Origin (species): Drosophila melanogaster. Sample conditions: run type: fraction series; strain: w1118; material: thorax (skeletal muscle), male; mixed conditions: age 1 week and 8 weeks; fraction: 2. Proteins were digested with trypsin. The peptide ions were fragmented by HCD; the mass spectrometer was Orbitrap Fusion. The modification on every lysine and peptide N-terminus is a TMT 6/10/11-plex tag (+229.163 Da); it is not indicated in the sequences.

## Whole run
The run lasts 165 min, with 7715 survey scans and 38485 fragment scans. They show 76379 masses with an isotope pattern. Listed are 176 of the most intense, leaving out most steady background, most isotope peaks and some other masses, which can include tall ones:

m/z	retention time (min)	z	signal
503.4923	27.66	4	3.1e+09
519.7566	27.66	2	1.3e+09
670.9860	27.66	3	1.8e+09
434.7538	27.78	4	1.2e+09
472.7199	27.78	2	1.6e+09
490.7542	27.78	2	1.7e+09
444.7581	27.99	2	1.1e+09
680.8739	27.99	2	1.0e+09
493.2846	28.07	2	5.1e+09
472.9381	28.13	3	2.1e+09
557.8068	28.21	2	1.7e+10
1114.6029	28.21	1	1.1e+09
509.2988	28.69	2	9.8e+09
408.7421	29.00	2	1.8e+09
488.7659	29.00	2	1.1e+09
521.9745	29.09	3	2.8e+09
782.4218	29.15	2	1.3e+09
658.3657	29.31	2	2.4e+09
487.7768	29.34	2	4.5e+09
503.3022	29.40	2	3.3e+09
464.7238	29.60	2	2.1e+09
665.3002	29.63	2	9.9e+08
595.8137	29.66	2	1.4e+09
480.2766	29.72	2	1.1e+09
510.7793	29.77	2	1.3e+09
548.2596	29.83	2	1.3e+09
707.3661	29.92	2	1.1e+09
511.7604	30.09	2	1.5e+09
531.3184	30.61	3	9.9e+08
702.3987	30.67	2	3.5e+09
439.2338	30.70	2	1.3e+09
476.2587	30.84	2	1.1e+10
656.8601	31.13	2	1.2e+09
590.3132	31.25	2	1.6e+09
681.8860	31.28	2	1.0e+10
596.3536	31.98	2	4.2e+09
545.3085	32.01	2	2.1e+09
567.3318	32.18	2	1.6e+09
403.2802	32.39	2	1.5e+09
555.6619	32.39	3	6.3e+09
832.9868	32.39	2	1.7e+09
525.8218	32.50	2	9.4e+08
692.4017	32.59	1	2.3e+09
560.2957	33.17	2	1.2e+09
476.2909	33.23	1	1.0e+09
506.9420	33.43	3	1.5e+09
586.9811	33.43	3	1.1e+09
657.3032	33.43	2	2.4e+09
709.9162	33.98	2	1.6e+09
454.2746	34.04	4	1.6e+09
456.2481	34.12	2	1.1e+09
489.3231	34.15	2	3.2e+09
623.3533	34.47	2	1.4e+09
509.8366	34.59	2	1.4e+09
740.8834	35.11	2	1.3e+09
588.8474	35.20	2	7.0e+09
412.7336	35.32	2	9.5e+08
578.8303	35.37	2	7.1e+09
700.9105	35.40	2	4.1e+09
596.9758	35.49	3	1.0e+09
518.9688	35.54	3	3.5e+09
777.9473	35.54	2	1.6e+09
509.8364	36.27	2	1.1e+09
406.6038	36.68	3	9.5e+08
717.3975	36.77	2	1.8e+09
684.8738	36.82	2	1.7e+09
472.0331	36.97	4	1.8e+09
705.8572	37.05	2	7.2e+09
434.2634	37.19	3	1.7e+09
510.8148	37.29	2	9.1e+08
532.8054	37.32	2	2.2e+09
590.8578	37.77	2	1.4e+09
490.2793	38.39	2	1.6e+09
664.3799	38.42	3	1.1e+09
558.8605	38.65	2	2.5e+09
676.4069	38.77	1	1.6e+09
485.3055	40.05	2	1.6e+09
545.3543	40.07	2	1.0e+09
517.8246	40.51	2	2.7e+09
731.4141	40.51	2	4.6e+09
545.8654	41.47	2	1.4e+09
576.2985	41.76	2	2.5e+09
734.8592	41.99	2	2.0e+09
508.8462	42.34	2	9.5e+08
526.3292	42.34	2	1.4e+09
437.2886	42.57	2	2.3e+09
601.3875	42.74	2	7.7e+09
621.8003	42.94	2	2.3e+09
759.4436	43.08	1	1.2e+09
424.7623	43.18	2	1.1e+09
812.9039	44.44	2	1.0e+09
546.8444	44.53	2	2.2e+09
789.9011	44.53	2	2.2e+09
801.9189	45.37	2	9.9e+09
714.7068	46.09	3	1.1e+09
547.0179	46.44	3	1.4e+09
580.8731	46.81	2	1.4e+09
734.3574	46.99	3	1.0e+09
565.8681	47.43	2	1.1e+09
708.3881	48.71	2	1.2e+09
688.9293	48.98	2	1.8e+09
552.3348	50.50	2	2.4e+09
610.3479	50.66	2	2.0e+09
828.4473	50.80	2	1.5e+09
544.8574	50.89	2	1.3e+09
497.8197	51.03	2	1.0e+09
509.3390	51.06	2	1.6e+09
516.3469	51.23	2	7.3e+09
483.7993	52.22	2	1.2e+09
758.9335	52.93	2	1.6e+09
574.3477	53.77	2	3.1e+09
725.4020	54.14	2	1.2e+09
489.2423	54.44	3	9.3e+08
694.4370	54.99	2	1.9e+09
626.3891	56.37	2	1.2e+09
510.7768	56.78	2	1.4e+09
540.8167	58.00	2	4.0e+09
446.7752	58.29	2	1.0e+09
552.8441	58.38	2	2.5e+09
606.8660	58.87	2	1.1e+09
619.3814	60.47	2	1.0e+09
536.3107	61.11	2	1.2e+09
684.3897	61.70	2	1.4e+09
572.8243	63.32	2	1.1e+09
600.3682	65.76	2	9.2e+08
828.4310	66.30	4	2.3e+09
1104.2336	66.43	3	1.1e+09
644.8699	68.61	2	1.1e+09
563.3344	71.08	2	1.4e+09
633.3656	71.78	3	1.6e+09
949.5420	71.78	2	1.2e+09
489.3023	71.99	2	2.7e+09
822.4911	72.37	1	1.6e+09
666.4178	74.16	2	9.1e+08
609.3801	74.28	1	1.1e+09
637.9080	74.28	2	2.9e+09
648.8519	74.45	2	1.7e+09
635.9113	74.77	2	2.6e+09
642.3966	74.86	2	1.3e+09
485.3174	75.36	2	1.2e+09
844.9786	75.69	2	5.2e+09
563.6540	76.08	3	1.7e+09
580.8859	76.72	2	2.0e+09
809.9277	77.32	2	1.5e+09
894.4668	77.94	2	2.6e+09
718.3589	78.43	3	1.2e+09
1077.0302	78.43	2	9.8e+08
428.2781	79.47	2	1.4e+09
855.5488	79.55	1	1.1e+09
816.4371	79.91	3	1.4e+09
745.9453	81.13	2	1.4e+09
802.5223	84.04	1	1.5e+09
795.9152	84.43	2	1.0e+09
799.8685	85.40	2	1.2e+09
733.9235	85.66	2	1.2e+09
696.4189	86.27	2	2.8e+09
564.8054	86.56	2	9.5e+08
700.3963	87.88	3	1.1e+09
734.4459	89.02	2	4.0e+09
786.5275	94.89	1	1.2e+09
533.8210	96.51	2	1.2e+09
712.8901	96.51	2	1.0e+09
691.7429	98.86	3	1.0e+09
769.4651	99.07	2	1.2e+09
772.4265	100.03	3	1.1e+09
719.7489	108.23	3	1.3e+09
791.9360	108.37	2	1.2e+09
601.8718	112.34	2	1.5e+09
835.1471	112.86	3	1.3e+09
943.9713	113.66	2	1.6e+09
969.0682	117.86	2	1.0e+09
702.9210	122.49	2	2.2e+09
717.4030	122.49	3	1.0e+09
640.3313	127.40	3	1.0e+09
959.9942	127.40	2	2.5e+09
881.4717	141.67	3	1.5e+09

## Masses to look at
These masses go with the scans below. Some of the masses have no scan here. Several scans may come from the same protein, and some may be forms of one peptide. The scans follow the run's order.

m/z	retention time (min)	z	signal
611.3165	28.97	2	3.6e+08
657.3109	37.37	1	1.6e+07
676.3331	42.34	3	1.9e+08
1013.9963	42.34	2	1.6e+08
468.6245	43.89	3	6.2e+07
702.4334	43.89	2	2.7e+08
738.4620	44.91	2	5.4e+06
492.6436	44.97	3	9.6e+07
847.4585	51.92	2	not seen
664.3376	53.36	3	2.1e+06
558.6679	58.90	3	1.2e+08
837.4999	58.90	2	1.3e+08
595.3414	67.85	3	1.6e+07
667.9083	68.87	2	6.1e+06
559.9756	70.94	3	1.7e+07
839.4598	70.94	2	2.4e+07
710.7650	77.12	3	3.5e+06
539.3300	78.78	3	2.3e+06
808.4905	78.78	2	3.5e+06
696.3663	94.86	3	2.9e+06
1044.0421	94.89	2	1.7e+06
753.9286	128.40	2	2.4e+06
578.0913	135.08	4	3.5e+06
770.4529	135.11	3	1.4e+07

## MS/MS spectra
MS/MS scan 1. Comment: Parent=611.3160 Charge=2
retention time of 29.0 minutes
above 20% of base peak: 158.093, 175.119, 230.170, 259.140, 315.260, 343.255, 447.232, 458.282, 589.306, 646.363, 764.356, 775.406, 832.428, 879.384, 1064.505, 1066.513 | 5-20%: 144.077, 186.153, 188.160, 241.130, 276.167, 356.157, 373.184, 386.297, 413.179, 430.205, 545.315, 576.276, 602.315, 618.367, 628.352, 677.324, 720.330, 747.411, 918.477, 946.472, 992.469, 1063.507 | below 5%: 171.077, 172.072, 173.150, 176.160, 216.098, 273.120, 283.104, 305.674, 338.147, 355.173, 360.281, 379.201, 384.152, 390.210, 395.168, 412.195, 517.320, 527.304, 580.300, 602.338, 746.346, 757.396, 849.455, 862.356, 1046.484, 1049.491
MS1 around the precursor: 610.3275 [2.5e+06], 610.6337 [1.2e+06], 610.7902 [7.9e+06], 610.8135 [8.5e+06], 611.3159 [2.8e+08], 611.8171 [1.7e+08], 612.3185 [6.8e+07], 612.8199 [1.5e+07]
Best hit: LDSTEGNTR (high)
What each peak is:
175.119 → y1 +R
276.167 → y2 +T
390.210 → y3 +N
447.232 → y4 +G
576.276 → y5 +E
677.324 → y6 +T
764.356 → y7 +S
879.384 → y8 +D
343.255 → b1 +L
458.282 → b2 +D
545.315 → b3 +S
646.363 → b4 +T
775.406 → b5 +E
832.428 → b6 +G
946.472 → b7 +N
158.093 → y1-NH3
259.140 → y2-NH3
373.184 → y3-NH3
430.205 → y4-NH3
746.346 → y7-H2O
862.356 → y8-NH3
527.304 → b3-H2O
628.352 → b4-H2O
757.396 → b5-H2O
315.260 → a1
517.320 → a3
618.367 → a4
747.411 → a5
918.477 → a7
602.315 → precursor-H2O++
144.077 → internal GN-CO
172.072 → internal GN
216.098 → internal NT
273.120 → internal GNT
230.170 → tag ion

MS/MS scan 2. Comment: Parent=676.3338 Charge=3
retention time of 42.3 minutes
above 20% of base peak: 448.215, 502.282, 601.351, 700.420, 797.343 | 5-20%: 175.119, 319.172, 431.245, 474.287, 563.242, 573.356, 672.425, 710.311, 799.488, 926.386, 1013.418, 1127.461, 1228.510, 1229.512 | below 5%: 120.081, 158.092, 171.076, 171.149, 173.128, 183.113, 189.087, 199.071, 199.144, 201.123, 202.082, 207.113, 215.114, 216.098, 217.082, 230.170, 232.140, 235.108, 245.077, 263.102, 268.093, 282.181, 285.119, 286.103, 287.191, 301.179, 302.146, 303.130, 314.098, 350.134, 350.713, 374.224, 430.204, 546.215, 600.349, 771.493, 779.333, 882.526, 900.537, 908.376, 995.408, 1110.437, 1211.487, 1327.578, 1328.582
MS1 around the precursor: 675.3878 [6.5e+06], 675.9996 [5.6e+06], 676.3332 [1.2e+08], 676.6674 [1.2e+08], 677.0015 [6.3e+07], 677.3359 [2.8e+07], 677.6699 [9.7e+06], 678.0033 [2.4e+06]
Best hit: GSGAVVVTNSESFDESGR (high)
What each peak is:
175.119 → y1 +R
232.140 → y2 +G
319.172 → y3 +S
448.215 → y4 +E
563.242 → y5 +D
710.311 → y6 +F
797.343 → y7 +S
926.386 → y8 +E
1013.418 → y9 +S
1127.461 → y10 +N
1228.510 → y11 +T
1327.578 → y12 +V
287.191 → b1 +G
374.224 → b2 +S
431.245 → b3 +G
502.282 → b4 +A
601.351 → b5 +V
700.420 → b6 +V
799.488 → b7 +V
900.537 → b8 +T
158.092 → y1-NH3
215.114 → y2-NH3
302.146 → y3-NH3
430.204 → y4-H2O
216.098 → y4-NH3++
546.215 → y5-NH3
779.333 → y7-H2O
908.376 → y8-H2O
995.408 → y9-H2O
1110.437 → y10-NH3
1211.487 → y11-NH3
882.526 → b8-H2O
474.287 → a4
573.356 → a5
672.425 → a6
771.493 → a7
171.149 → internal VV-CO
173.128 → internal VT-CO
183.113 → internal VT-H2O
189.087 → internal SE-CO
199.071 → internal SE-H2O
199.144 → internal VV
201.123 → internal VT
202.082 → internal NS
207.113 → internal SF-CO
217.082 → internal SE
235.108 → internal SF
245.077 → internal DE
263.102 → internal FD
285.119 → internal TNS-H2O
303.130 → internal TNS
350.134 → internal SFD
120.081 → imm(F)
230.170 → tag ion
1229.512 → y11 iso1
1328.582 → y12 iso1

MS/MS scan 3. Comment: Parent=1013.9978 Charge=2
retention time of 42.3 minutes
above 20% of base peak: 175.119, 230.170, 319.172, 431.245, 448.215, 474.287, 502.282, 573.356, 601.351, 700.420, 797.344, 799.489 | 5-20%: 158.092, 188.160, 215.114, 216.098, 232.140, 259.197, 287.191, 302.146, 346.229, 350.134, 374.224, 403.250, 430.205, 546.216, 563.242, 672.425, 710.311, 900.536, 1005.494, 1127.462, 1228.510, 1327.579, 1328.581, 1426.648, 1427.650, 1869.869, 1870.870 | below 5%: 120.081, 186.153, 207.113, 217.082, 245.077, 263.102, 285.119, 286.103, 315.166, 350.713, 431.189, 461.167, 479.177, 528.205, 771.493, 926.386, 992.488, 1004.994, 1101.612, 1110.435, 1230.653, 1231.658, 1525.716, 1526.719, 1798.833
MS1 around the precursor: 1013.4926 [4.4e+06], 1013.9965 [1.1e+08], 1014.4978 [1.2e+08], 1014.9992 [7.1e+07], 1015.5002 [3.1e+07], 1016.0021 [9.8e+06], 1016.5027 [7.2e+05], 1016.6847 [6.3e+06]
The same neutral mass as scan 2, in a different charge state and at about the same time. Shared peaks include scan 2's y4, y5, y6, y7, y8, y10, y11 and y12.
Best hit: GSGAVVVTNSESFDESGR (high)
What each peak is:
175.119 → y1 +R
232.140 → y2 +G
319.172 → y3 +S
448.215 → y4 +E
563.242 → y5 +D
710.311 → y6 +F
797.344 → y7 +S
926.386 → y8 +E
1127.462 → y10 +NS
1228.510 → y11 +T
1327.579 → y12 +V
1426.648 → y13 +V
1525.716 → y14 +V
287.191 → b1 +G
374.224 → b2 +S
431.245 → b3 +G
502.282 → b4 +A
601.351 → b5 +V
700.420 → b6 +V
799.489 → b7 +V
900.536 → b8 +T
1101.612 → b10 +NS
1230.653 → b11 +E
158.092 → y1-NH3
215.114 → y2-NH3
302.146 → y3-NH3
430.205 → y4-H2O
431.189 → y4-NH3
546.216 → y5-NH3
1110.435 → y10-NH3
259.197 → a1
346.229 → a2
403.250 → a3
474.287 → a4
573.356 → a5
672.425 → a6
771.493 → a7
1004.994 → precursor-H2O++
1005.494 → precursor-NH3++
216.098 → internal TN
217.082 → internal SE
245.077 → internal DE
263.102 → internal FD
315.166 → internal VTN
350.134 → internal SFD
479.177 → internal ESFD
120.081 → imm(F)
230.170 → tag ion
1231.658 → b11 iso1
1328.581 → y12 iso1
1427.650 → y13 iso1
1526.719 → y14 iso1

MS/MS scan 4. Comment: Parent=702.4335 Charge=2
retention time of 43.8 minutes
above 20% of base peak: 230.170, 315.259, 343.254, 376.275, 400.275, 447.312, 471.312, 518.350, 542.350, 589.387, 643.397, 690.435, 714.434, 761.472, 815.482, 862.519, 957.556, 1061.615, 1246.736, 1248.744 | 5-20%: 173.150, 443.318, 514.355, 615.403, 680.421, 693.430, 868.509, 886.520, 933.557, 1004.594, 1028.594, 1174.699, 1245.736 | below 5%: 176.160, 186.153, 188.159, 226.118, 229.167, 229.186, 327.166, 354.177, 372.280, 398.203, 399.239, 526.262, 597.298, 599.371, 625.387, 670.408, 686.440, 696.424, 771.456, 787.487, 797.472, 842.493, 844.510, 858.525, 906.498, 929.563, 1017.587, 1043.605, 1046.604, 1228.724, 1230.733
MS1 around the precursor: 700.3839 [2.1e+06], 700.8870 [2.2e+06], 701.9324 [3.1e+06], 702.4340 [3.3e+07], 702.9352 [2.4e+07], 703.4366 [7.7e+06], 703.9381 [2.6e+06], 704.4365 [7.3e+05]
Best hit: LGAATATAAAK (high)
What each peak is:
376.275 → y1 +K
447.312 → y2 +A
518.350 → y3 +A
589.387 → y4 +A
690.435 → y5 +T
761.472 → y6 +A
862.519 → y7 +T
933.557 → y8 +A
1004.594 → y9 +A
1061.615 → y10 +G
343.254 → b1 +L
400.275 → b2 +G
471.312 → b3 +A
542.350 → b4 +A
643.397 → b5 +T
714.434 → b6 +A
815.482 → b7 +T
886.520 → b8 +A
957.556 → b9 +A
1028.594 → b10 +A
844.510 → y7-H2O
1043.605 → y10-H2O
625.387 → b5-H2O
696.424 → b6-H2O
797.472 → b7-H2O
868.509 → b8-H2O
315.259 → a1
372.280 → a2
443.318 → a3
514.355 → a4
615.403 → a5
686.440 → a6
787.487 → a7
858.525 → a8
929.563 → a9
693.430 → precursor-H2O++
230.170 → tag ion

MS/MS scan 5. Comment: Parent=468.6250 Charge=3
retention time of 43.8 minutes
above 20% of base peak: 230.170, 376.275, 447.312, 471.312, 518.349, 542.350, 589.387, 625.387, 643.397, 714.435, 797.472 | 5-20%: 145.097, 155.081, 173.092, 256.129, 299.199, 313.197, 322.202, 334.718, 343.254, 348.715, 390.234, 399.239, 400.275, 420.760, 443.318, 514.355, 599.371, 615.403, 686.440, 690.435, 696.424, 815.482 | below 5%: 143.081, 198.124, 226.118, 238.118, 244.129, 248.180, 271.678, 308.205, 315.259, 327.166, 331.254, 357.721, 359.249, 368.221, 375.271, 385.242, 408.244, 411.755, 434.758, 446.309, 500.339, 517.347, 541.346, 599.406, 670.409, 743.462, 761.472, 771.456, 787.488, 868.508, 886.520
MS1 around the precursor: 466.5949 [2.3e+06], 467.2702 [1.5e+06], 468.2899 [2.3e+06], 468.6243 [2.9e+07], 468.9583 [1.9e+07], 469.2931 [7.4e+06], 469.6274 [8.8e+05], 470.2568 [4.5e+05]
Same neutral mass as scan 4, in a different charge state and at about the same time. Shared peaks include that scan's b7, b8, y1, y2, y3, y4, y5 and y6.
Best hit: LGAATATAAAK (high)
What each peak is:
376.275 → y1 +K
447.312 → y2 +A
518.349 → y3 +A
589.387 → y4 +A
690.435 → y5 +T
761.472 → y6 +A
343.254 → b1 +L
400.275 → b2 +G
471.312 → b3 +A
542.350 → b4 +A
643.397 → b5 +T
714.435 → b6 +A
815.482 → b7 +T
886.520 → b8 +A
359.249 → y1-NH3
500.339 → y3-H2O
743.462 → y6-H2O
625.387 → b5-H2O
696.424 → b6-H2O
797.472 → b7-H2O
868.508 → b8-H2O
315.259 → a1
443.318 → a3
514.355 → a4
615.403 → a5
686.440 → a6
787.488 → a7
143.081 → internal AA
145.097 → internal AT-CO
155.081 → internal AT-H2O
173.092 → internal AT
226.118 → internal AAT-H2O
244.129 → internal AAT
230.170 → tag ion

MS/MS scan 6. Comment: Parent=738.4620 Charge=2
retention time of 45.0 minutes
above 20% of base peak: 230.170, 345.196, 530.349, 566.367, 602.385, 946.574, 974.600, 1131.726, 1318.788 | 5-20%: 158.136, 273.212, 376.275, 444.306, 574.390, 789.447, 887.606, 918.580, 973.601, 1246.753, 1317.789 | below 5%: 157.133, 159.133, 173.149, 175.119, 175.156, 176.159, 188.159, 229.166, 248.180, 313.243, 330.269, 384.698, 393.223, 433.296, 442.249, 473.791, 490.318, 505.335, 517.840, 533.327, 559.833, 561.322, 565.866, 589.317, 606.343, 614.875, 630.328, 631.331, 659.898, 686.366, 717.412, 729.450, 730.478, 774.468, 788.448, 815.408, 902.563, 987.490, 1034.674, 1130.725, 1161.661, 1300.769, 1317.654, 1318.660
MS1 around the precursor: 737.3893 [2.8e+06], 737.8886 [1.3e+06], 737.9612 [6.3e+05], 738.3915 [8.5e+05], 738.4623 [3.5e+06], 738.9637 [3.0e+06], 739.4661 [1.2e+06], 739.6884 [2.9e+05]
Best hit: DPFKPGK (high)
What each peak is:
376.275 → y1 +K
433.296 → y2 +G
530.349 → y3 +P
887.606 → y4 +K
444.306 → y4++
1034.674 → y5 +F
517.840 → y5++
1131.726 → y6 +P
566.367 → y6++
345.196 → b1 +D
442.249 → b2 +P
589.317 → b3 +F
946.574 → b4 +K
473.791 → b4++
561.322 → a3
918.580 → a4
729.450 → precursor-H2O++
505.335 → internal FK
602.385 → internal PFK
230.170 → tag ion

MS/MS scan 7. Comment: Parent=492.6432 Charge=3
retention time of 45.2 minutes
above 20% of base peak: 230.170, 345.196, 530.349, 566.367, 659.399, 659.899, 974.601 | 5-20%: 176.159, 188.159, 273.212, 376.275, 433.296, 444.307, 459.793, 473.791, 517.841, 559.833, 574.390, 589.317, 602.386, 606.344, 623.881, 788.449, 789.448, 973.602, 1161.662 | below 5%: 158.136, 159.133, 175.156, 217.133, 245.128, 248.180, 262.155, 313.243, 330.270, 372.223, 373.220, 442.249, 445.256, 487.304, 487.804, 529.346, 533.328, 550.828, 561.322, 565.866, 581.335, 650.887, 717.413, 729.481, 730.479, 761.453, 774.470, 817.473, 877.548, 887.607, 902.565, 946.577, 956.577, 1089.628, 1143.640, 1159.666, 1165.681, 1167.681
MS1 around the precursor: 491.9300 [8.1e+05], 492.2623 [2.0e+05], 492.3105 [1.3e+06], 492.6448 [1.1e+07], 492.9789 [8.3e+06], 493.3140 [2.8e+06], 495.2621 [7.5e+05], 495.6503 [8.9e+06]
Same neutral mass as scan 6, in a different charge state and at about the same time. Recurring here: that scan's b4++, y1, y2, y3, y4, y4++, y5++ and y6++.
Best hit: DPFKPGK (high)
What each peak is:
376.275 → y1 +K
433.296 → y2 +G
530.349 → y3 +P
887.607 → y4 +K
444.307 → y4++
517.841 → y5++ +F
566.367 → y6++ +P
345.196 → b1 +D
442.249 → b2 +P
589.317 → b3 +F
946.577 → b4 +K
473.791 → b4++
550.828 → b6++ +PG
561.322 → a3
217.133 → internal PF-CO
245.128 → internal PF
602.386 → internal PFK
230.170 → tag ion

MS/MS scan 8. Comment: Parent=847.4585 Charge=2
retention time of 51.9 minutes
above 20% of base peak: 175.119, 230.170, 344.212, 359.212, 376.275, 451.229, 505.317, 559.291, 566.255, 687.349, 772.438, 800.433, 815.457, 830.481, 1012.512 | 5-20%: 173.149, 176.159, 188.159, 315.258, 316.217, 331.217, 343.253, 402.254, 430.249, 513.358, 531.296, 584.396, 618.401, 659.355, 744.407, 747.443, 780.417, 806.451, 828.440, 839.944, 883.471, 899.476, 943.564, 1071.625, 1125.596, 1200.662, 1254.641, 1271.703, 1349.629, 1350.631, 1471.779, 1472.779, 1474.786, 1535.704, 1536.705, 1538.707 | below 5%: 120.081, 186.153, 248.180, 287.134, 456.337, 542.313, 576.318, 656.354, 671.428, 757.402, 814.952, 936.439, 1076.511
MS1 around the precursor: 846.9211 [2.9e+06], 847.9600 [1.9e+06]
Best hit: EAEQLM[Oxidation]EIEK (high)
What each peak is:
376.275 → y1 +K
505.317 → y2 +E
618.401 → y3 +I
747.443 → y4 +E
359.212 → b1 +E
430.249 → b2 +A
559.291 → b3 +E
687.349 → b4 +Q
800.433 → b5 +L
1076.511 → b7 +M[Oxidation]E
830.481 → y5-CH4SO
943.564 → y6-CH4SO
1071.625 → y7-CH4SO
1200.662 → y8-CH4SO
1271.703 → y9-CH4SO
659.355 → y9-H2O++
883.471 → b6-CH4SO
1012.512 → b7-CH4SO
1125.596 → b8-CH4SO
1254.641 → b9-CH4SO
331.217 → a1
402.254 → a2
531.296 → a3
772.438 → a5
815.457 → precursor-CH4SO++
230.170 → tag ion
Probably co-isolated: NPTNTAALDDFER, charge 2, m/z 846.92; its peaks: y1 175.119, y3 451.229, b3 542.313, y4 566.255, b4 656.354, b5 757.402, b6 828.440, b7 899.476, y8 936.439, y12 1349.629

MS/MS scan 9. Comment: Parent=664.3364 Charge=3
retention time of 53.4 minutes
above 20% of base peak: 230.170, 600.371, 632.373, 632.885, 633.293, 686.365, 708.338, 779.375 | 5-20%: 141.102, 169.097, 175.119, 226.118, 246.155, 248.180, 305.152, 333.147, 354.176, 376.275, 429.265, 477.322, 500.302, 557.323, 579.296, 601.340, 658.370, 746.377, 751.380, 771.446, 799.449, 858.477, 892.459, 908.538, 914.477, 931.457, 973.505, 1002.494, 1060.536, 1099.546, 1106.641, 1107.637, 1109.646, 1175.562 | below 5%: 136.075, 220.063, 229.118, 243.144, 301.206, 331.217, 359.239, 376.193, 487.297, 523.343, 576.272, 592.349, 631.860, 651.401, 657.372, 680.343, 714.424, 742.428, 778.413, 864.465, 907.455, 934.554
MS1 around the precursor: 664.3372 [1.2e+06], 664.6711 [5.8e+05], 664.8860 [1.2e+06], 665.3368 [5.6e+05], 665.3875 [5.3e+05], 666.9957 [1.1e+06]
Best hit: YADEALPAGQLGAESNR (high)
What each peak is:
175.119 → y1 +R
376.193 → y3 +SN
576.272 → y5 +AE
633.293 → y6 +G
746.377 → y7 +L
931.457 → y9 +GQ
1002.494 → y10 +A
1099.546 → y11 +P
579.296 → b3 +YAD
708.338 → b4 +E
779.375 → b5 +A
892.459 → b6 +L
680.343 → a4
751.380 → a5
864.465 → a6
226.118 → internal PAG
354.176 → internal PAGQ
136.075 → imm(Y)
230.170 → tag ion

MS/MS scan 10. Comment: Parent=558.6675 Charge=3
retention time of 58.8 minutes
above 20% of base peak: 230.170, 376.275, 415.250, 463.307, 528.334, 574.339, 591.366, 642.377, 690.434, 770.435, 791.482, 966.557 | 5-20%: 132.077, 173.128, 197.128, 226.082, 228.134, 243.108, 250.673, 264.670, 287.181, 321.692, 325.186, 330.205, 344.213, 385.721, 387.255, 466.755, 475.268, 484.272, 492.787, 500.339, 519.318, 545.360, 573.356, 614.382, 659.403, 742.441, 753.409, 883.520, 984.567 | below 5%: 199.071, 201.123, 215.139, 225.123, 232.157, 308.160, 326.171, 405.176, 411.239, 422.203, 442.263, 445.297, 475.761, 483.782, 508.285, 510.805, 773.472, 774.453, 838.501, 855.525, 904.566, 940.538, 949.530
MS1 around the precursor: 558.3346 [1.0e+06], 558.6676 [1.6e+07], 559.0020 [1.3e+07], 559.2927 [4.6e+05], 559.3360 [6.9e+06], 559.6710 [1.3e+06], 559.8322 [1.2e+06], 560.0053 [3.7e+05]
Best hit: NALNQLTVQSK (high)
What each peak is:
376.275 → y1 +K
463.307 → y2 +S
232.157 → y2++
591.366 → y3 +Q
690.434 → y4 +V
791.482 → y5 +T
904.566 → y6 +L
344.213 → b1 +N
415.250 → b2 +A
528.334 → b3 +L
642.377 → b4 +N
770.435 → b5 +Q
883.520 → b6 +L
984.567 → b7 +T
445.297 → y2-H2O
573.356 → y3-H2O
574.339 → y3-NH3
287.181 → y3-H2O++
773.472 → y5-H2O
774.453 → y5-NH3
753.409 → b5-NH3
966.557 → b7-H2O
387.255 → a2
500.339 → a3
614.382 → a4
742.441 → a5
855.525 → a6
173.128 → internal TV-CO
197.128 → internal LT-H2O
201.123 → internal TV
215.139 → internal LT
228.134 → internal LN
243.108 → internal NQ
442.263 → internal QLTV
230.170 → tag ion

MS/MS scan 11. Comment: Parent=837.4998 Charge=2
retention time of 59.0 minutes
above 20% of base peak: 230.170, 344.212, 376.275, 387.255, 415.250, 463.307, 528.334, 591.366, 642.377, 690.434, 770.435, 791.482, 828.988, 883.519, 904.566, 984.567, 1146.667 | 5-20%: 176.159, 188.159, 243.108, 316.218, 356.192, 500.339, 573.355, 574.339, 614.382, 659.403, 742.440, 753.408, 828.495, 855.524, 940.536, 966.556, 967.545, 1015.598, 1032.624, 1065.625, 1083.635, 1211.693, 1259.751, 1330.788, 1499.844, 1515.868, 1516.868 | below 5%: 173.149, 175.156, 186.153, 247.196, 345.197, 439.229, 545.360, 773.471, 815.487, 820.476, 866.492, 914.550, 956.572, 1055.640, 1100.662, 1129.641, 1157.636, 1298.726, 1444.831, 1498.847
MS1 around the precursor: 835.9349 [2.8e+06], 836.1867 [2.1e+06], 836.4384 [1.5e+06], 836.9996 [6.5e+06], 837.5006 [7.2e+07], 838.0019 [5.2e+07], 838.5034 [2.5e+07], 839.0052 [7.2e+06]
Same neutral mass as scan 10, in a different charge state and at about the same time. Recurring here: that scan's b6, b7, y1, y2, y3, y4, y5 and y6.
Best hit: NALNQLTVQSK (high)
What each peak is:
376.275 → y1 +K
463.307 → y2 +S
591.366 → y3 +Q
690.434 → y4 +V
791.482 → y5 +T
904.566 → y6 +L
1032.624 → y7 +Q
1146.667 → y8 +N
1259.751 → y9 +L
1330.788 → y10 +A
344.212 → b1 +N
415.250 → b2 +A
528.334 → b3 +L
642.377 → b4 +N
770.435 → b5 +Q
883.519 → b6 +L
984.567 → b7 +T
1083.635 → b8 +V
1211.693 → b9 +Q
1298.726 → b10 +S
573.355 → y3-H2O
574.339 → y3-NH3
773.471 → y5-H2O
1015.598 → y7-NH3
1129.641 → y8-NH3
753.408 → b5-NH3
866.492 → b6-NH3
966.556 → b7-H2O
967.545 → b7-NH3
1065.625 → b8-H2O
316.218 → a1
387.255 → a2
500.339 → a3
614.382 → a4
742.440 → a5
855.524 → a6
956.572 → a7
1055.640 → a8
828.495 → precursor-H2O++
828.988 → precursor-NH3++
243.108 → internal NQ
356.192 → internal LNQ
230.170 → tag ion

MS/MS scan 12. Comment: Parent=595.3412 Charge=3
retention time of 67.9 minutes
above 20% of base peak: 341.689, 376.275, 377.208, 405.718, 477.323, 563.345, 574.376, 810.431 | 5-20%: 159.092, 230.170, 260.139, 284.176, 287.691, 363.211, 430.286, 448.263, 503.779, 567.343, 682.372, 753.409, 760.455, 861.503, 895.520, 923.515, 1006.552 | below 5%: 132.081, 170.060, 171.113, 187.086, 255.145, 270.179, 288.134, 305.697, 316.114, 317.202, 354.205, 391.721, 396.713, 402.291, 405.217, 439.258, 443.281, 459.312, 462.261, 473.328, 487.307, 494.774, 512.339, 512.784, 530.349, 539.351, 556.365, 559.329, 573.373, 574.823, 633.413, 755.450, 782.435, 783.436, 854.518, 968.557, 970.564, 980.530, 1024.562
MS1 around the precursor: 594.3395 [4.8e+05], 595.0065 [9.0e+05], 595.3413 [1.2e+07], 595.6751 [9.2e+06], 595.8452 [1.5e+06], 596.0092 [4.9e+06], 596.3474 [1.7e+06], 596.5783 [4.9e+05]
Best hit: SLHDAGITWPTK (high)
What each peak is:
376.275 → y1 +K
477.323 → y2 +T
574.376 → y3 +P
287.691 → y3++
760.455 → y4 +W
861.503 → y5 +T
317.202 → b1 +S
430.286 → b2 +L
567.343 → b3 +H
284.176 → b3++
682.372 → b4 +D
341.689 → b4++
753.409 → b5 +A
377.208 → b5++
810.431 → b6 +G
405.718 → b6++
923.515 → b7 +I
462.261 → b7++
1024.562 → b8 +T
512.784 → b8++
459.312 → y2-H2O
556.365 → y3-H2O
396.713 → b6-H2O++
1006.552 → b8-H2O
503.779 → b8-H2O++
402.291 → a2
539.351 → a3
782.435 → a6
895.520 → a7
171.113 → internal GI
260.139 → internal TW-CO
288.134 → internal TW
159.092 → imm(W)
230.170 → tag ion

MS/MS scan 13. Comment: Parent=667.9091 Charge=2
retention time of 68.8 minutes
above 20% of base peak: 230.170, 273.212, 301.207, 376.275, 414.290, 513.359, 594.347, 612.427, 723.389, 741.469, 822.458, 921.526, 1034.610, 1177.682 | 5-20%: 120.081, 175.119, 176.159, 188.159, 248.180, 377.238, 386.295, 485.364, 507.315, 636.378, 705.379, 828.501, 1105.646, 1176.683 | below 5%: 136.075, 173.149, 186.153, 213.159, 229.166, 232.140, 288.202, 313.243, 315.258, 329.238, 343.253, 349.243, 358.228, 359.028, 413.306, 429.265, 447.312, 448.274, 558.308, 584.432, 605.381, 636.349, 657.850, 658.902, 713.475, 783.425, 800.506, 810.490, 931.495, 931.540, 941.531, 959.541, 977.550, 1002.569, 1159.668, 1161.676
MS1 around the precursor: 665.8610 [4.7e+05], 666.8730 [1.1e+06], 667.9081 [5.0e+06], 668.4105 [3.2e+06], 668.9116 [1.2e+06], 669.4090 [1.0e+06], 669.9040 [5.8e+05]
Best hit: ALVVESMK (high)
What each peak is:
376.275 → y1 +K
507.315 → y2 +M
594.347 → y3 +S
723.389 → y4 +E
822.458 → y5 +V
921.526 → y6 +V
1034.610 → y7 +L
301.207 → b1 +A
414.290 → b2 +L
513.359 → b3 +V
612.427 → b4 +V
741.469 → b5 +E
828.501 → b6 +S
959.541 → b7 +M
705.379 → y4-H2O
810.490 → b6-H2O
941.531 → b7-H2O
273.212 → a1
386.295 → a2
485.364 → a3
584.432 → a4
713.475 → a5
800.506 → a6
931.540 → a7
658.902 → precursor-H2O++
213.159 → internal LV
230.170 → tag ion

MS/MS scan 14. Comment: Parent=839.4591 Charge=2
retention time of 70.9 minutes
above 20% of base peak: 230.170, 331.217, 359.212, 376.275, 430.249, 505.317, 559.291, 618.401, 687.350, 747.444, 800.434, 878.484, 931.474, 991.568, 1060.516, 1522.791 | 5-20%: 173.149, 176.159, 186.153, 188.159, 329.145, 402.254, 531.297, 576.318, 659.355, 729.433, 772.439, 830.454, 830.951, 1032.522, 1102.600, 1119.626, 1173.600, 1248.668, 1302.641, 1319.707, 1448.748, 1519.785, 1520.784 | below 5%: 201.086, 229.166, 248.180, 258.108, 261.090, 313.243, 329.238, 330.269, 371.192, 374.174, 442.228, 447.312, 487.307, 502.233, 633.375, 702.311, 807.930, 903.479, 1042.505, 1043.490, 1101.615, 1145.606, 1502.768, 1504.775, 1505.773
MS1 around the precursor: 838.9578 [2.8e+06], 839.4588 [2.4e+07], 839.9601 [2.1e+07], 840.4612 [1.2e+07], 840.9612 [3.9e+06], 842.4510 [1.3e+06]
Compared with scan 8, this peptide measures about 16.00 Da lighter. Shared peaks include scan 8's b2, b3, b4, b5, y1, y2, y3 and y4. Shifted by that mass: scan 8's b7 to 1060.516.
Best hit: EAEQLMEIEK (high)
What each peak is:
376.275 → y1 +K
505.317 → y2 +E
618.401 → y3 +I
747.444 → y4 +E
878.484 → y5 +M
991.568 → y6 +L
1119.626 → y7 +Q
1248.668 → y8 +E
1319.707 → y9 +A
359.212 → b1 +E
430.249 → b2 +A
559.291 → b3 +E
687.350 → b4 +Q
800.434 → b5 +L
931.474 → b6 +M
1060.516 → b7 +E
1173.600 → b8 +I
1302.641 → b9 +E
487.307 → y2-H2O
729.433 → y4-H2O
1101.615 → y7-H2O
1102.600 → y7-NH3
1042.505 → b7-H2O
1043.490 → b7-NH3
331.217 → a1
402.254 → a2
531.297 → a3
659.355 → a4
772.439 → a5
903.479 → a6
1032.522 → a7
1145.606 → a8
830.454 → precursor-H2O++
830.951 → precursor-NH3++
201.086 → internal AE
258.108 → internal EQ
261.090 → internal ME
329.145 → internal AEQ
371.192 → internal EQL
374.174 → internal LME
442.228 → internal AEQL
502.233 → internal EQLM
230.170 → tag ion

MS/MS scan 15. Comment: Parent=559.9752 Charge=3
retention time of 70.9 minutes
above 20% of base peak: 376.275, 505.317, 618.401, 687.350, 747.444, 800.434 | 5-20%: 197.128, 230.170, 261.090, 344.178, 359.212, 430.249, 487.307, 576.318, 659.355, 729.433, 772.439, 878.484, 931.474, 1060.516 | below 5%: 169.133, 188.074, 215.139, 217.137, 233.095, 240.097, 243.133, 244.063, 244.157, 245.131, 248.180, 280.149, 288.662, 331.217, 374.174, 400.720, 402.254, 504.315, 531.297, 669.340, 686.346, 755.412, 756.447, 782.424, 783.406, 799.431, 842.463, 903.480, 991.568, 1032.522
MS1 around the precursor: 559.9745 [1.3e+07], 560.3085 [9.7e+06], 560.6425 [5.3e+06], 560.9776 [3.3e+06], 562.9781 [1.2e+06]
The same neutral mass as scan 14, at another charge and at about the same time. Recurring here: that scan's b6, b7, y1, y2, y3, y4, y5 and y6.
Best hit: EAEQLMEIEK (high)
What each peak is:
376.275 → y1 +K
505.317 → y2 +E
618.401 → y3 +I
747.444 → y4 +E
878.484 → y5 +M
991.568 → y6 +L
359.212 → b1 +E
430.249 → b2 +A
687.350 → b4 +EQ
800.434 → b5 +L
931.474 → b6 +M
1060.516 → b7 +E
487.307 → y2-H2O
244.157 → y2-H2O++
729.433 → y4-H2O
669.340 → b4-H2O
782.424 → b5-H2O
783.406 → b5-NH3
331.217 → a1
402.254 → a2
531.297 → a3
659.355 → a4
772.439 → a5
903.480 → a6
1032.522 → a7
215.139 → internal EI-CO
217.137 → internal LM-CO
233.095 → internal ME-CO
243.133 → internal EI
245.131 → internal LM
261.090 → internal ME
374.174 → internal LME
230.170 → tag ion

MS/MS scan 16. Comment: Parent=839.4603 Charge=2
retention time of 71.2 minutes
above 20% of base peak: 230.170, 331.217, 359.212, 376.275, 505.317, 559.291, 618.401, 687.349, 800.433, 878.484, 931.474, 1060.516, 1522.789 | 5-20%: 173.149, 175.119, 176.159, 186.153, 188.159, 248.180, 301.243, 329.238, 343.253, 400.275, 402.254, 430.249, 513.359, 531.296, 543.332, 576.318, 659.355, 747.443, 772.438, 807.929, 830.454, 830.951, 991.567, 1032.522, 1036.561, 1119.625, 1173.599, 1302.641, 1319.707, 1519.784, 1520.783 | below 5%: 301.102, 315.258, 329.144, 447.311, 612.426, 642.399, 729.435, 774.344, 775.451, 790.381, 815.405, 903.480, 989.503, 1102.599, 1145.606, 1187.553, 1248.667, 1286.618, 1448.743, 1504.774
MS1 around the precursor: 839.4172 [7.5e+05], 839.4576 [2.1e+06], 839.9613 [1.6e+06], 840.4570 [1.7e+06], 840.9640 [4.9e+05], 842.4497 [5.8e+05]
The same neutral mass as scan 15, in a different charge state and at about the same time. Shared peaks include that scan's b6, b7, y1, y2, y3, y4, y5 and y6.
Best hit: EAEQLMEIEK (high)
What each peak is:
376.275 → y1 +K
505.317 → y2 +E
618.401 → y3 +I
747.443 → y4 +E
878.484 → y5 +M
991.567 → y6 +L
1119.625 → y7 +Q
1248.667 → y8 +E
1319.707 → y9 +A
359.212 → b1 +E
430.249 → b2 +A
559.291 → b3 +E
687.349 → b4 +Q
800.433 → b5 +L
931.474 → b6 +M
1060.516 → b7 +E
1173.599 → b8 +I
1302.641 → b9 +E
729.435 → y4-H2O
1102.599 → y7-NH3
331.217 → a1
402.254 → a2
531.296 → a3
659.355 → a4
772.438 → a5
903.480 → a6
1032.522 → a7
1145.606 → a8
830.454 → precursor-H2O++
830.951 → precursor-NH3++
329.144 → internal AEQ
230.170 → tag ion

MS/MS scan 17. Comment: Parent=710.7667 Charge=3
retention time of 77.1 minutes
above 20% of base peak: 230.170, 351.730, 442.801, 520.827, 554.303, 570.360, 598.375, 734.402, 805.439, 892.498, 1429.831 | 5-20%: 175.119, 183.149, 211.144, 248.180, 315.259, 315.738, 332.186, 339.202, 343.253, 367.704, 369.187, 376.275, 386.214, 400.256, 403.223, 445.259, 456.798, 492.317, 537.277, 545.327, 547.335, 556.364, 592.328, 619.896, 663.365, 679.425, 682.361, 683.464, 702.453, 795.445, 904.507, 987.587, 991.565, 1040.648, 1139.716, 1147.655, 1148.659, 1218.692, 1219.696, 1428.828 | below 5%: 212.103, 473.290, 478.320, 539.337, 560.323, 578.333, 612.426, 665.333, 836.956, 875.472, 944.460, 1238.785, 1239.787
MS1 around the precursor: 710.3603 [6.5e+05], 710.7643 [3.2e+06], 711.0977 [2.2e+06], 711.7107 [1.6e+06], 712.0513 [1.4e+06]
Best hit: KDPIAGVVPLQPAPNR (high)
What each peak is:
175.119 → y1 +R
386.214 → y3 +PN
554.303 → y5 +PA
682.361 → y6 +Q
795.445 → y7 +L
892.498 → y8 +P
991.565 → y9 +V
1147.655 → y11 +GV
1218.692 → y12 +A
1428.828 → y14 +PI
702.453 → b2 +KD
351.730 → b2++
400.256 → b3++ +P
456.798 → b4++ +I
492.317 → b5++ +A
1040.648 → b6 +G
520.827 → b6++
1139.716 → b7 +V
570.360 → b7++
1238.785 → b8 +V
619.896 → b8++
369.187 → y3-NH3
537.277 → y5-NH3
665.333 → y6-NH3
875.472 → y8-NH3
183.149 → internal PI-CO
211.144 → internal PI
212.103 → internal PN
339.202 → internal PLQ
230.170 → tag ion
1148.659 → y11 iso1
1219.696 → y12 iso1
1239.787 → b8 iso1
1429.831 → y14 iso1

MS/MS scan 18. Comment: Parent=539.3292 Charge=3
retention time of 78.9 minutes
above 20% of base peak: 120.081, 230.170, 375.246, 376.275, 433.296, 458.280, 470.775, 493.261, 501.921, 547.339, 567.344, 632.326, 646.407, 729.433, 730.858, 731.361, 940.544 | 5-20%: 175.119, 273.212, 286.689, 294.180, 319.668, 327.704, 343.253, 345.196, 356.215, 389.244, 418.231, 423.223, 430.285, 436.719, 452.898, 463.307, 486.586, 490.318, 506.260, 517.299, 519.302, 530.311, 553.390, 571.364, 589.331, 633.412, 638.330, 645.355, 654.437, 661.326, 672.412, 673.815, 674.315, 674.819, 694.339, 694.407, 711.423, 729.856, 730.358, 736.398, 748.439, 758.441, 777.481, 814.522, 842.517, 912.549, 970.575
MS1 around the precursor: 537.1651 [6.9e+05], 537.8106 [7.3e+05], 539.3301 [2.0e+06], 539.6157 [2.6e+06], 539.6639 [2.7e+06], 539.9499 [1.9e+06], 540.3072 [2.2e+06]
Best hit: DIITGLQVNGK (high)
What each peak is:
376.275 → y1 +K
433.296 → y2 +G
547.339 → y3 +N
646.407 → y4 +V
345.196 → b1 +D
458.280 → b2 +I
571.364 → b3 +I
672.412 → b4 +T
729.433 → b5 +G
842.517 → b6 +L
970.575 → b7 +Q
530.311 → y3-NH3
711.423 → b5-H2O
430.285 → a2
814.522 → a6
230.170 → tag ion

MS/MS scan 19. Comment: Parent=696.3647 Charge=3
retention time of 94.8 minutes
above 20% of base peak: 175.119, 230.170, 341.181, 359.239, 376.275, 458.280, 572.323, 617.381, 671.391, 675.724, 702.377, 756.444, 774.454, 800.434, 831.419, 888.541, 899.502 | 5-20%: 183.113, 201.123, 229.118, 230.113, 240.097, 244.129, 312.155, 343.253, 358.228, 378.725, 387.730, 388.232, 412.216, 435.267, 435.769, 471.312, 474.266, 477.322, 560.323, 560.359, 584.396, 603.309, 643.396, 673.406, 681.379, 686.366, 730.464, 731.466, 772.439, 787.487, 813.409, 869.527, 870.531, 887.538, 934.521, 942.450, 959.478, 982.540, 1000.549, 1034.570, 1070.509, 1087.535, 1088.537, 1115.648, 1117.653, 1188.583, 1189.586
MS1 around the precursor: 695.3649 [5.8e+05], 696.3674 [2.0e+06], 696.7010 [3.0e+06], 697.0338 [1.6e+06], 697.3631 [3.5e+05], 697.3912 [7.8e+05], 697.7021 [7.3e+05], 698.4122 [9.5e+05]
Best hit: LDNVEVTQQEVEDALR (high)
What each peak is:
175.119 → y1 +R
359.239 → y3 +AL
474.266 → y4 +D
603.309 → y5 +E
702.377 → y6 +V
831.419 → y7 +E
959.478 → y8 +Q
1087.535 → y9 +Q
1188.583 → y10 +T
343.253 → b1 +L
458.280 → b2 +D
572.323 → b3 +N
671.391 → b4 +V
800.434 → b5 +E
899.502 → b6 +V
1000.549 → b7 +T
813.409 → y7-H2O
942.450 → y8-NH3
1070.509 → y9-NH3
982.540 → b7-H2O
643.396 → a4
772.439 → a5
183.113 → internal VT-H2O
201.123 → internal VT
229.118 → internal VE
230.113 → internal TQ
230.170 → tag ion
1088.537 → y9 iso1
1189.586 → y10 iso1

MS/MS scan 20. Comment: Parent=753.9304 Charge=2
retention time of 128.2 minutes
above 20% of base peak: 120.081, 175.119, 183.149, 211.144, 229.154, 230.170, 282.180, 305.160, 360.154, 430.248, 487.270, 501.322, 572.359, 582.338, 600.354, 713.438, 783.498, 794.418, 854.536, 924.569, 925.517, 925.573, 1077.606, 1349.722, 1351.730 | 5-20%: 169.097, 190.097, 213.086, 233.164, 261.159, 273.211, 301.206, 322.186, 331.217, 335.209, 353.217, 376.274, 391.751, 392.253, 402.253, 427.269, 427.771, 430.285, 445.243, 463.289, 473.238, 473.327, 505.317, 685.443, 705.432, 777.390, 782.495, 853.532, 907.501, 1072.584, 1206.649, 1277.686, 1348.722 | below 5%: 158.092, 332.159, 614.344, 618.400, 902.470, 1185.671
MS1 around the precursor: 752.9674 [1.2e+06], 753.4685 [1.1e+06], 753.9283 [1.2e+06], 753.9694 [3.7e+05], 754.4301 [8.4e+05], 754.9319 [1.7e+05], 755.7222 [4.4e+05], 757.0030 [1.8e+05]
Best hit: AEGIIPDFIFR (high)
What each peak is:
175.119 → y1 +R
322.186 → y2 +F
582.338 → y4 +FI
794.418 → y6 +PD
907.501 → y7 +I
1077.606 → y9 +GI
1206.649 → y10 +E
301.206 → b1 +A
430.248 → b2 +E
487.270 → b3 +G
600.354 → b4 +I
713.438 → b5 +I
925.517 → b7 +PD
1072.584 → b8 +F
1185.671 → b9 +I
158.092 → y1-NH3
305.160 → y2-NH3
777.390 → y6-NH3
273.211 → a1
402.253 → a2
572.359 → a4
685.443 → a5
183.149 → internal IP-CO
211.144 → internal IP
213.086 → internal PD
233.164 → internal FI-CO
261.159 → internal FI
360.154 → internal PDF
473.238 → internal IPDF
120.081 → imm(F)
230.170 → tag ion

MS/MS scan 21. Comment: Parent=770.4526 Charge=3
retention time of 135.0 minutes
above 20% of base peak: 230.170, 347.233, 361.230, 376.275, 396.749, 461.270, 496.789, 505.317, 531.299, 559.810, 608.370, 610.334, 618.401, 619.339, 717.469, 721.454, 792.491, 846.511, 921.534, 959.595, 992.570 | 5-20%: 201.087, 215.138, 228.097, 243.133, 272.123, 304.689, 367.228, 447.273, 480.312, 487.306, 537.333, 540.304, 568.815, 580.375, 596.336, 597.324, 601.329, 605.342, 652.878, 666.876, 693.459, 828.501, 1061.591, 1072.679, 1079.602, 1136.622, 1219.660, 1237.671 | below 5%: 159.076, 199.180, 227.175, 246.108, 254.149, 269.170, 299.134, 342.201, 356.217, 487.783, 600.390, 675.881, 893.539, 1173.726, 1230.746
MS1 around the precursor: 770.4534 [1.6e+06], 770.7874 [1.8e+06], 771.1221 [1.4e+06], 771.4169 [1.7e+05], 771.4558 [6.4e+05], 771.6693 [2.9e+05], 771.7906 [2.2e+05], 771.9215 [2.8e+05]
Best hit: HLGAIAEASGTLLEVLEK (high)
What each peak is:
376.275 → y1 +K
505.317 → y2 +E
618.401 → y3 +L
717.469 → y4 +V
846.511 → y5 +E
959.595 → y6 +L
1072.679 → y7 +L
1173.726 → y8 +T
1230.746 → y9 +G
367.228 → b1 +H
480.312 → b2 +L
537.333 → b3 +G
269.170 → b3++
608.370 → b4 +A
304.689 → b4++
721.454 → b5 +I
361.230 → b5++
792.491 → b6 +A
396.749 → b6++
921.534 → b7 +E
461.270 → b7++
992.570 → b8 +A
496.789 → b8++
1079.602 → b9 +S
540.304 → b9++
1136.622 → b10 +G
568.815 → b10++
1237.671 → b11 +T
619.339 → b11++
675.881 → b12++ +L
487.306 → y2-H2O
600.390 → y3-H2O
828.501 → y5-H2O
487.783 → b8-H2O++
1061.591 → b9-H2O
531.299 → b9-H2O++
559.810 → b10-H2O++
1219.660 → b11-H2O
610.334 → b11-H2O++
666.876 → b12-H2O++
580.375 → a4
693.459 → a5
893.539 → a7
159.076 → internal AS
199.180 → internal LL-CO
201.087 → internal AE
215.138 → internal TL
227.175 → internal LL
228.097 → internal SGT-H2O
243.133 → internal LE
246.108 → internal SGT
272.123 → internal AEA
342.201 → internal LEV
356.217 → internal LLE
230.170 → tag ion

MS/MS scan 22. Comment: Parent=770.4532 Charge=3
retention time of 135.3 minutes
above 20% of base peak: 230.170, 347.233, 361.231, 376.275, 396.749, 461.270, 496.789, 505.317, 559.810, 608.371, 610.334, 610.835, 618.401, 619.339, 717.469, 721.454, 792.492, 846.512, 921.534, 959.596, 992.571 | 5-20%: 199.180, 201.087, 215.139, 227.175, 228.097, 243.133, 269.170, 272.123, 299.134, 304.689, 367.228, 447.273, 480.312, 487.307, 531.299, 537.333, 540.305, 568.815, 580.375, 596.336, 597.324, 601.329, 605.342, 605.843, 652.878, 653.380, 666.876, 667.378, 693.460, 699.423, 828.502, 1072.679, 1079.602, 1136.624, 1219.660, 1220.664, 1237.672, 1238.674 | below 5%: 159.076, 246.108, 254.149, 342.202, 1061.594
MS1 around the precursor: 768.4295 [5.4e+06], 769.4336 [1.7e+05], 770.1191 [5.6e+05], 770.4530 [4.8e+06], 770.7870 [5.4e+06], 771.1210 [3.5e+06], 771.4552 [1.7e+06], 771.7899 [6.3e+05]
The same precursor as scan 21 and at about the same time. Recurring here: scan 21's b11++, y1, y2, y3, y4, y5, y6 and y7.
Best hit: HLGAIAEASGTLLEVLEK (high)
What each peak is:
376.275 → y1 +K
505.317 → y2 +E
618.401 → y3 +L
717.469 → y4 +V
846.512 → y5 +E
959.596 → y6 +L
1072.679 → y7 +L
367.228 → b1 +H
480.312 → b2 +L
537.333 → b3 +G
269.170 → b3++
608.371 → b4 +A
304.689 → b4++
721.454 → b5 +I
361.231 → b5++
792.492 → b6 +A
396.749 → b6++
921.534 → b7 +E
461.270 → b7++
992.571 → b8 +A
496.789 → b8++
1079.602 → b9 +S
540.305 → b9++
1136.624 → b10 +G
568.815 → b10++
1237.672 → b11 +T
619.339 → b11++
487.307 → y2-H2O
828.502 → y5-H2O
1061.594 → b9-H2O
531.299 → b9-H2O++
559.810 → b10-H2O++
1219.660 → b11-H2O
610.334 → b11-H2O++
666.876 → b12-H2O++
580.375 → a4
693.460 → a5
159.076 → internal AS
199.180 → internal LL-CO
201.087 → internal AE
215.139 → internal TL
227.175 → internal LL
228.097 → internal SGT-H2O
243.133 → internal LE
246.108 → internal SGT
272.123 → internal AEA
342.202 → internal LEV
230.170 → tag ion
610.835 → b11-H2O++ iso1
667.378 → b12-H2O++ iso1
1220.664 → b11-H2O iso1
1238.674 → b11 iso1

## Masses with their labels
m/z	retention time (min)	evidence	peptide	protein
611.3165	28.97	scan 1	LDSTEGNTR	LManII
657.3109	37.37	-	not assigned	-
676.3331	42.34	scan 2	GSGAVVVTNSESFDESGR	Mfe2
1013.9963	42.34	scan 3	GSGAVVVTNSESFDESGR	Mfe2
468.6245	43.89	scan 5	LGAATATAAAK	RIC-3
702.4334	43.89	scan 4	LGAATATAAAK	RIC-3
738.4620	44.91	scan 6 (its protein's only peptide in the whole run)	DPFKPGK	Gs1 (rests on one peptide)
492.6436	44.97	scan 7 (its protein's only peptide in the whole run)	DPFKPGK	Gs1 (rests on one peptide)
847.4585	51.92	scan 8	EAEQLM[Oxidation]EIEK	RIC-3
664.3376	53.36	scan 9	YADEALPAGQLGAESNR	LManII
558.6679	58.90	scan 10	NALNQLTVQSK	LManII
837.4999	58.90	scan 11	NALNQLTVQSK	LManII
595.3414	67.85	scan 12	SLHDAGITWPTK	LManII
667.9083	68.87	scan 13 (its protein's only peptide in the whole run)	ALVVESMK	Nubp1 (rests on one peptide)
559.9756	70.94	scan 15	EAEQLMEIEK	RIC-3
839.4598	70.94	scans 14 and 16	EAEQLMEIEK	RIC-3
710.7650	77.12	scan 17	KDPIAGVVPLQPAPNR	Mfe2
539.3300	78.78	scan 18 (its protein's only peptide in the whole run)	DIITGLQVNGK	CG18473 (rests on one peptide)
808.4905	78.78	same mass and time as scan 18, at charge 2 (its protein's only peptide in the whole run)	DIITGLQVNGK	CG18473 (rests on one peptide)
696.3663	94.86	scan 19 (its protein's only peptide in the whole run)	LDNVEVTQQEVEDALR	Uncharacterized protein, isoform A (Q9VZI4) (rests on one peptide)
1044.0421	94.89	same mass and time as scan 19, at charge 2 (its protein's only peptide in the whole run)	LDNVEVTQQEVEDALR	Uncharacterized protein, isoform A (Q9VZI4) (rests on one peptide)
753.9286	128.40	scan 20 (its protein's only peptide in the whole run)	AEGIIPDFIFR	ppk26 (rests on one peptide)
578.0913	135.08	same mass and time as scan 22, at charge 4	HLGAIAEASGTLLEVLEK	Mfe2
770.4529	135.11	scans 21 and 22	HLGAIAEASGTLLEVLEK	Mfe2

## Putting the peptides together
- Scans 1, 9, 10, 11 and 12: 4 peptides of Alpha-mannosidase (LManII, Q8IPB7). These scans cover residues 345-356, 458-468, 582-590 and 1008-1024 of its 1080 residues.
- Scans 2, 3, 17, 21 and 22: 3 peptides of Peroxisomal multifunctional enzyme type 2 (Mfe2, Q9VXJ0). These scans cover residues 288-305, 420-437 and 458-473 of its 598 residues.
- Scans 4, 5, 8, 14, 15 and 16: 2 peptides of RIC3 acetylcholine receptor chaperone, isoform C (RIC-3, Q9W2N4). These scans cover residues 246-256 and 293-302 of its 505 residues.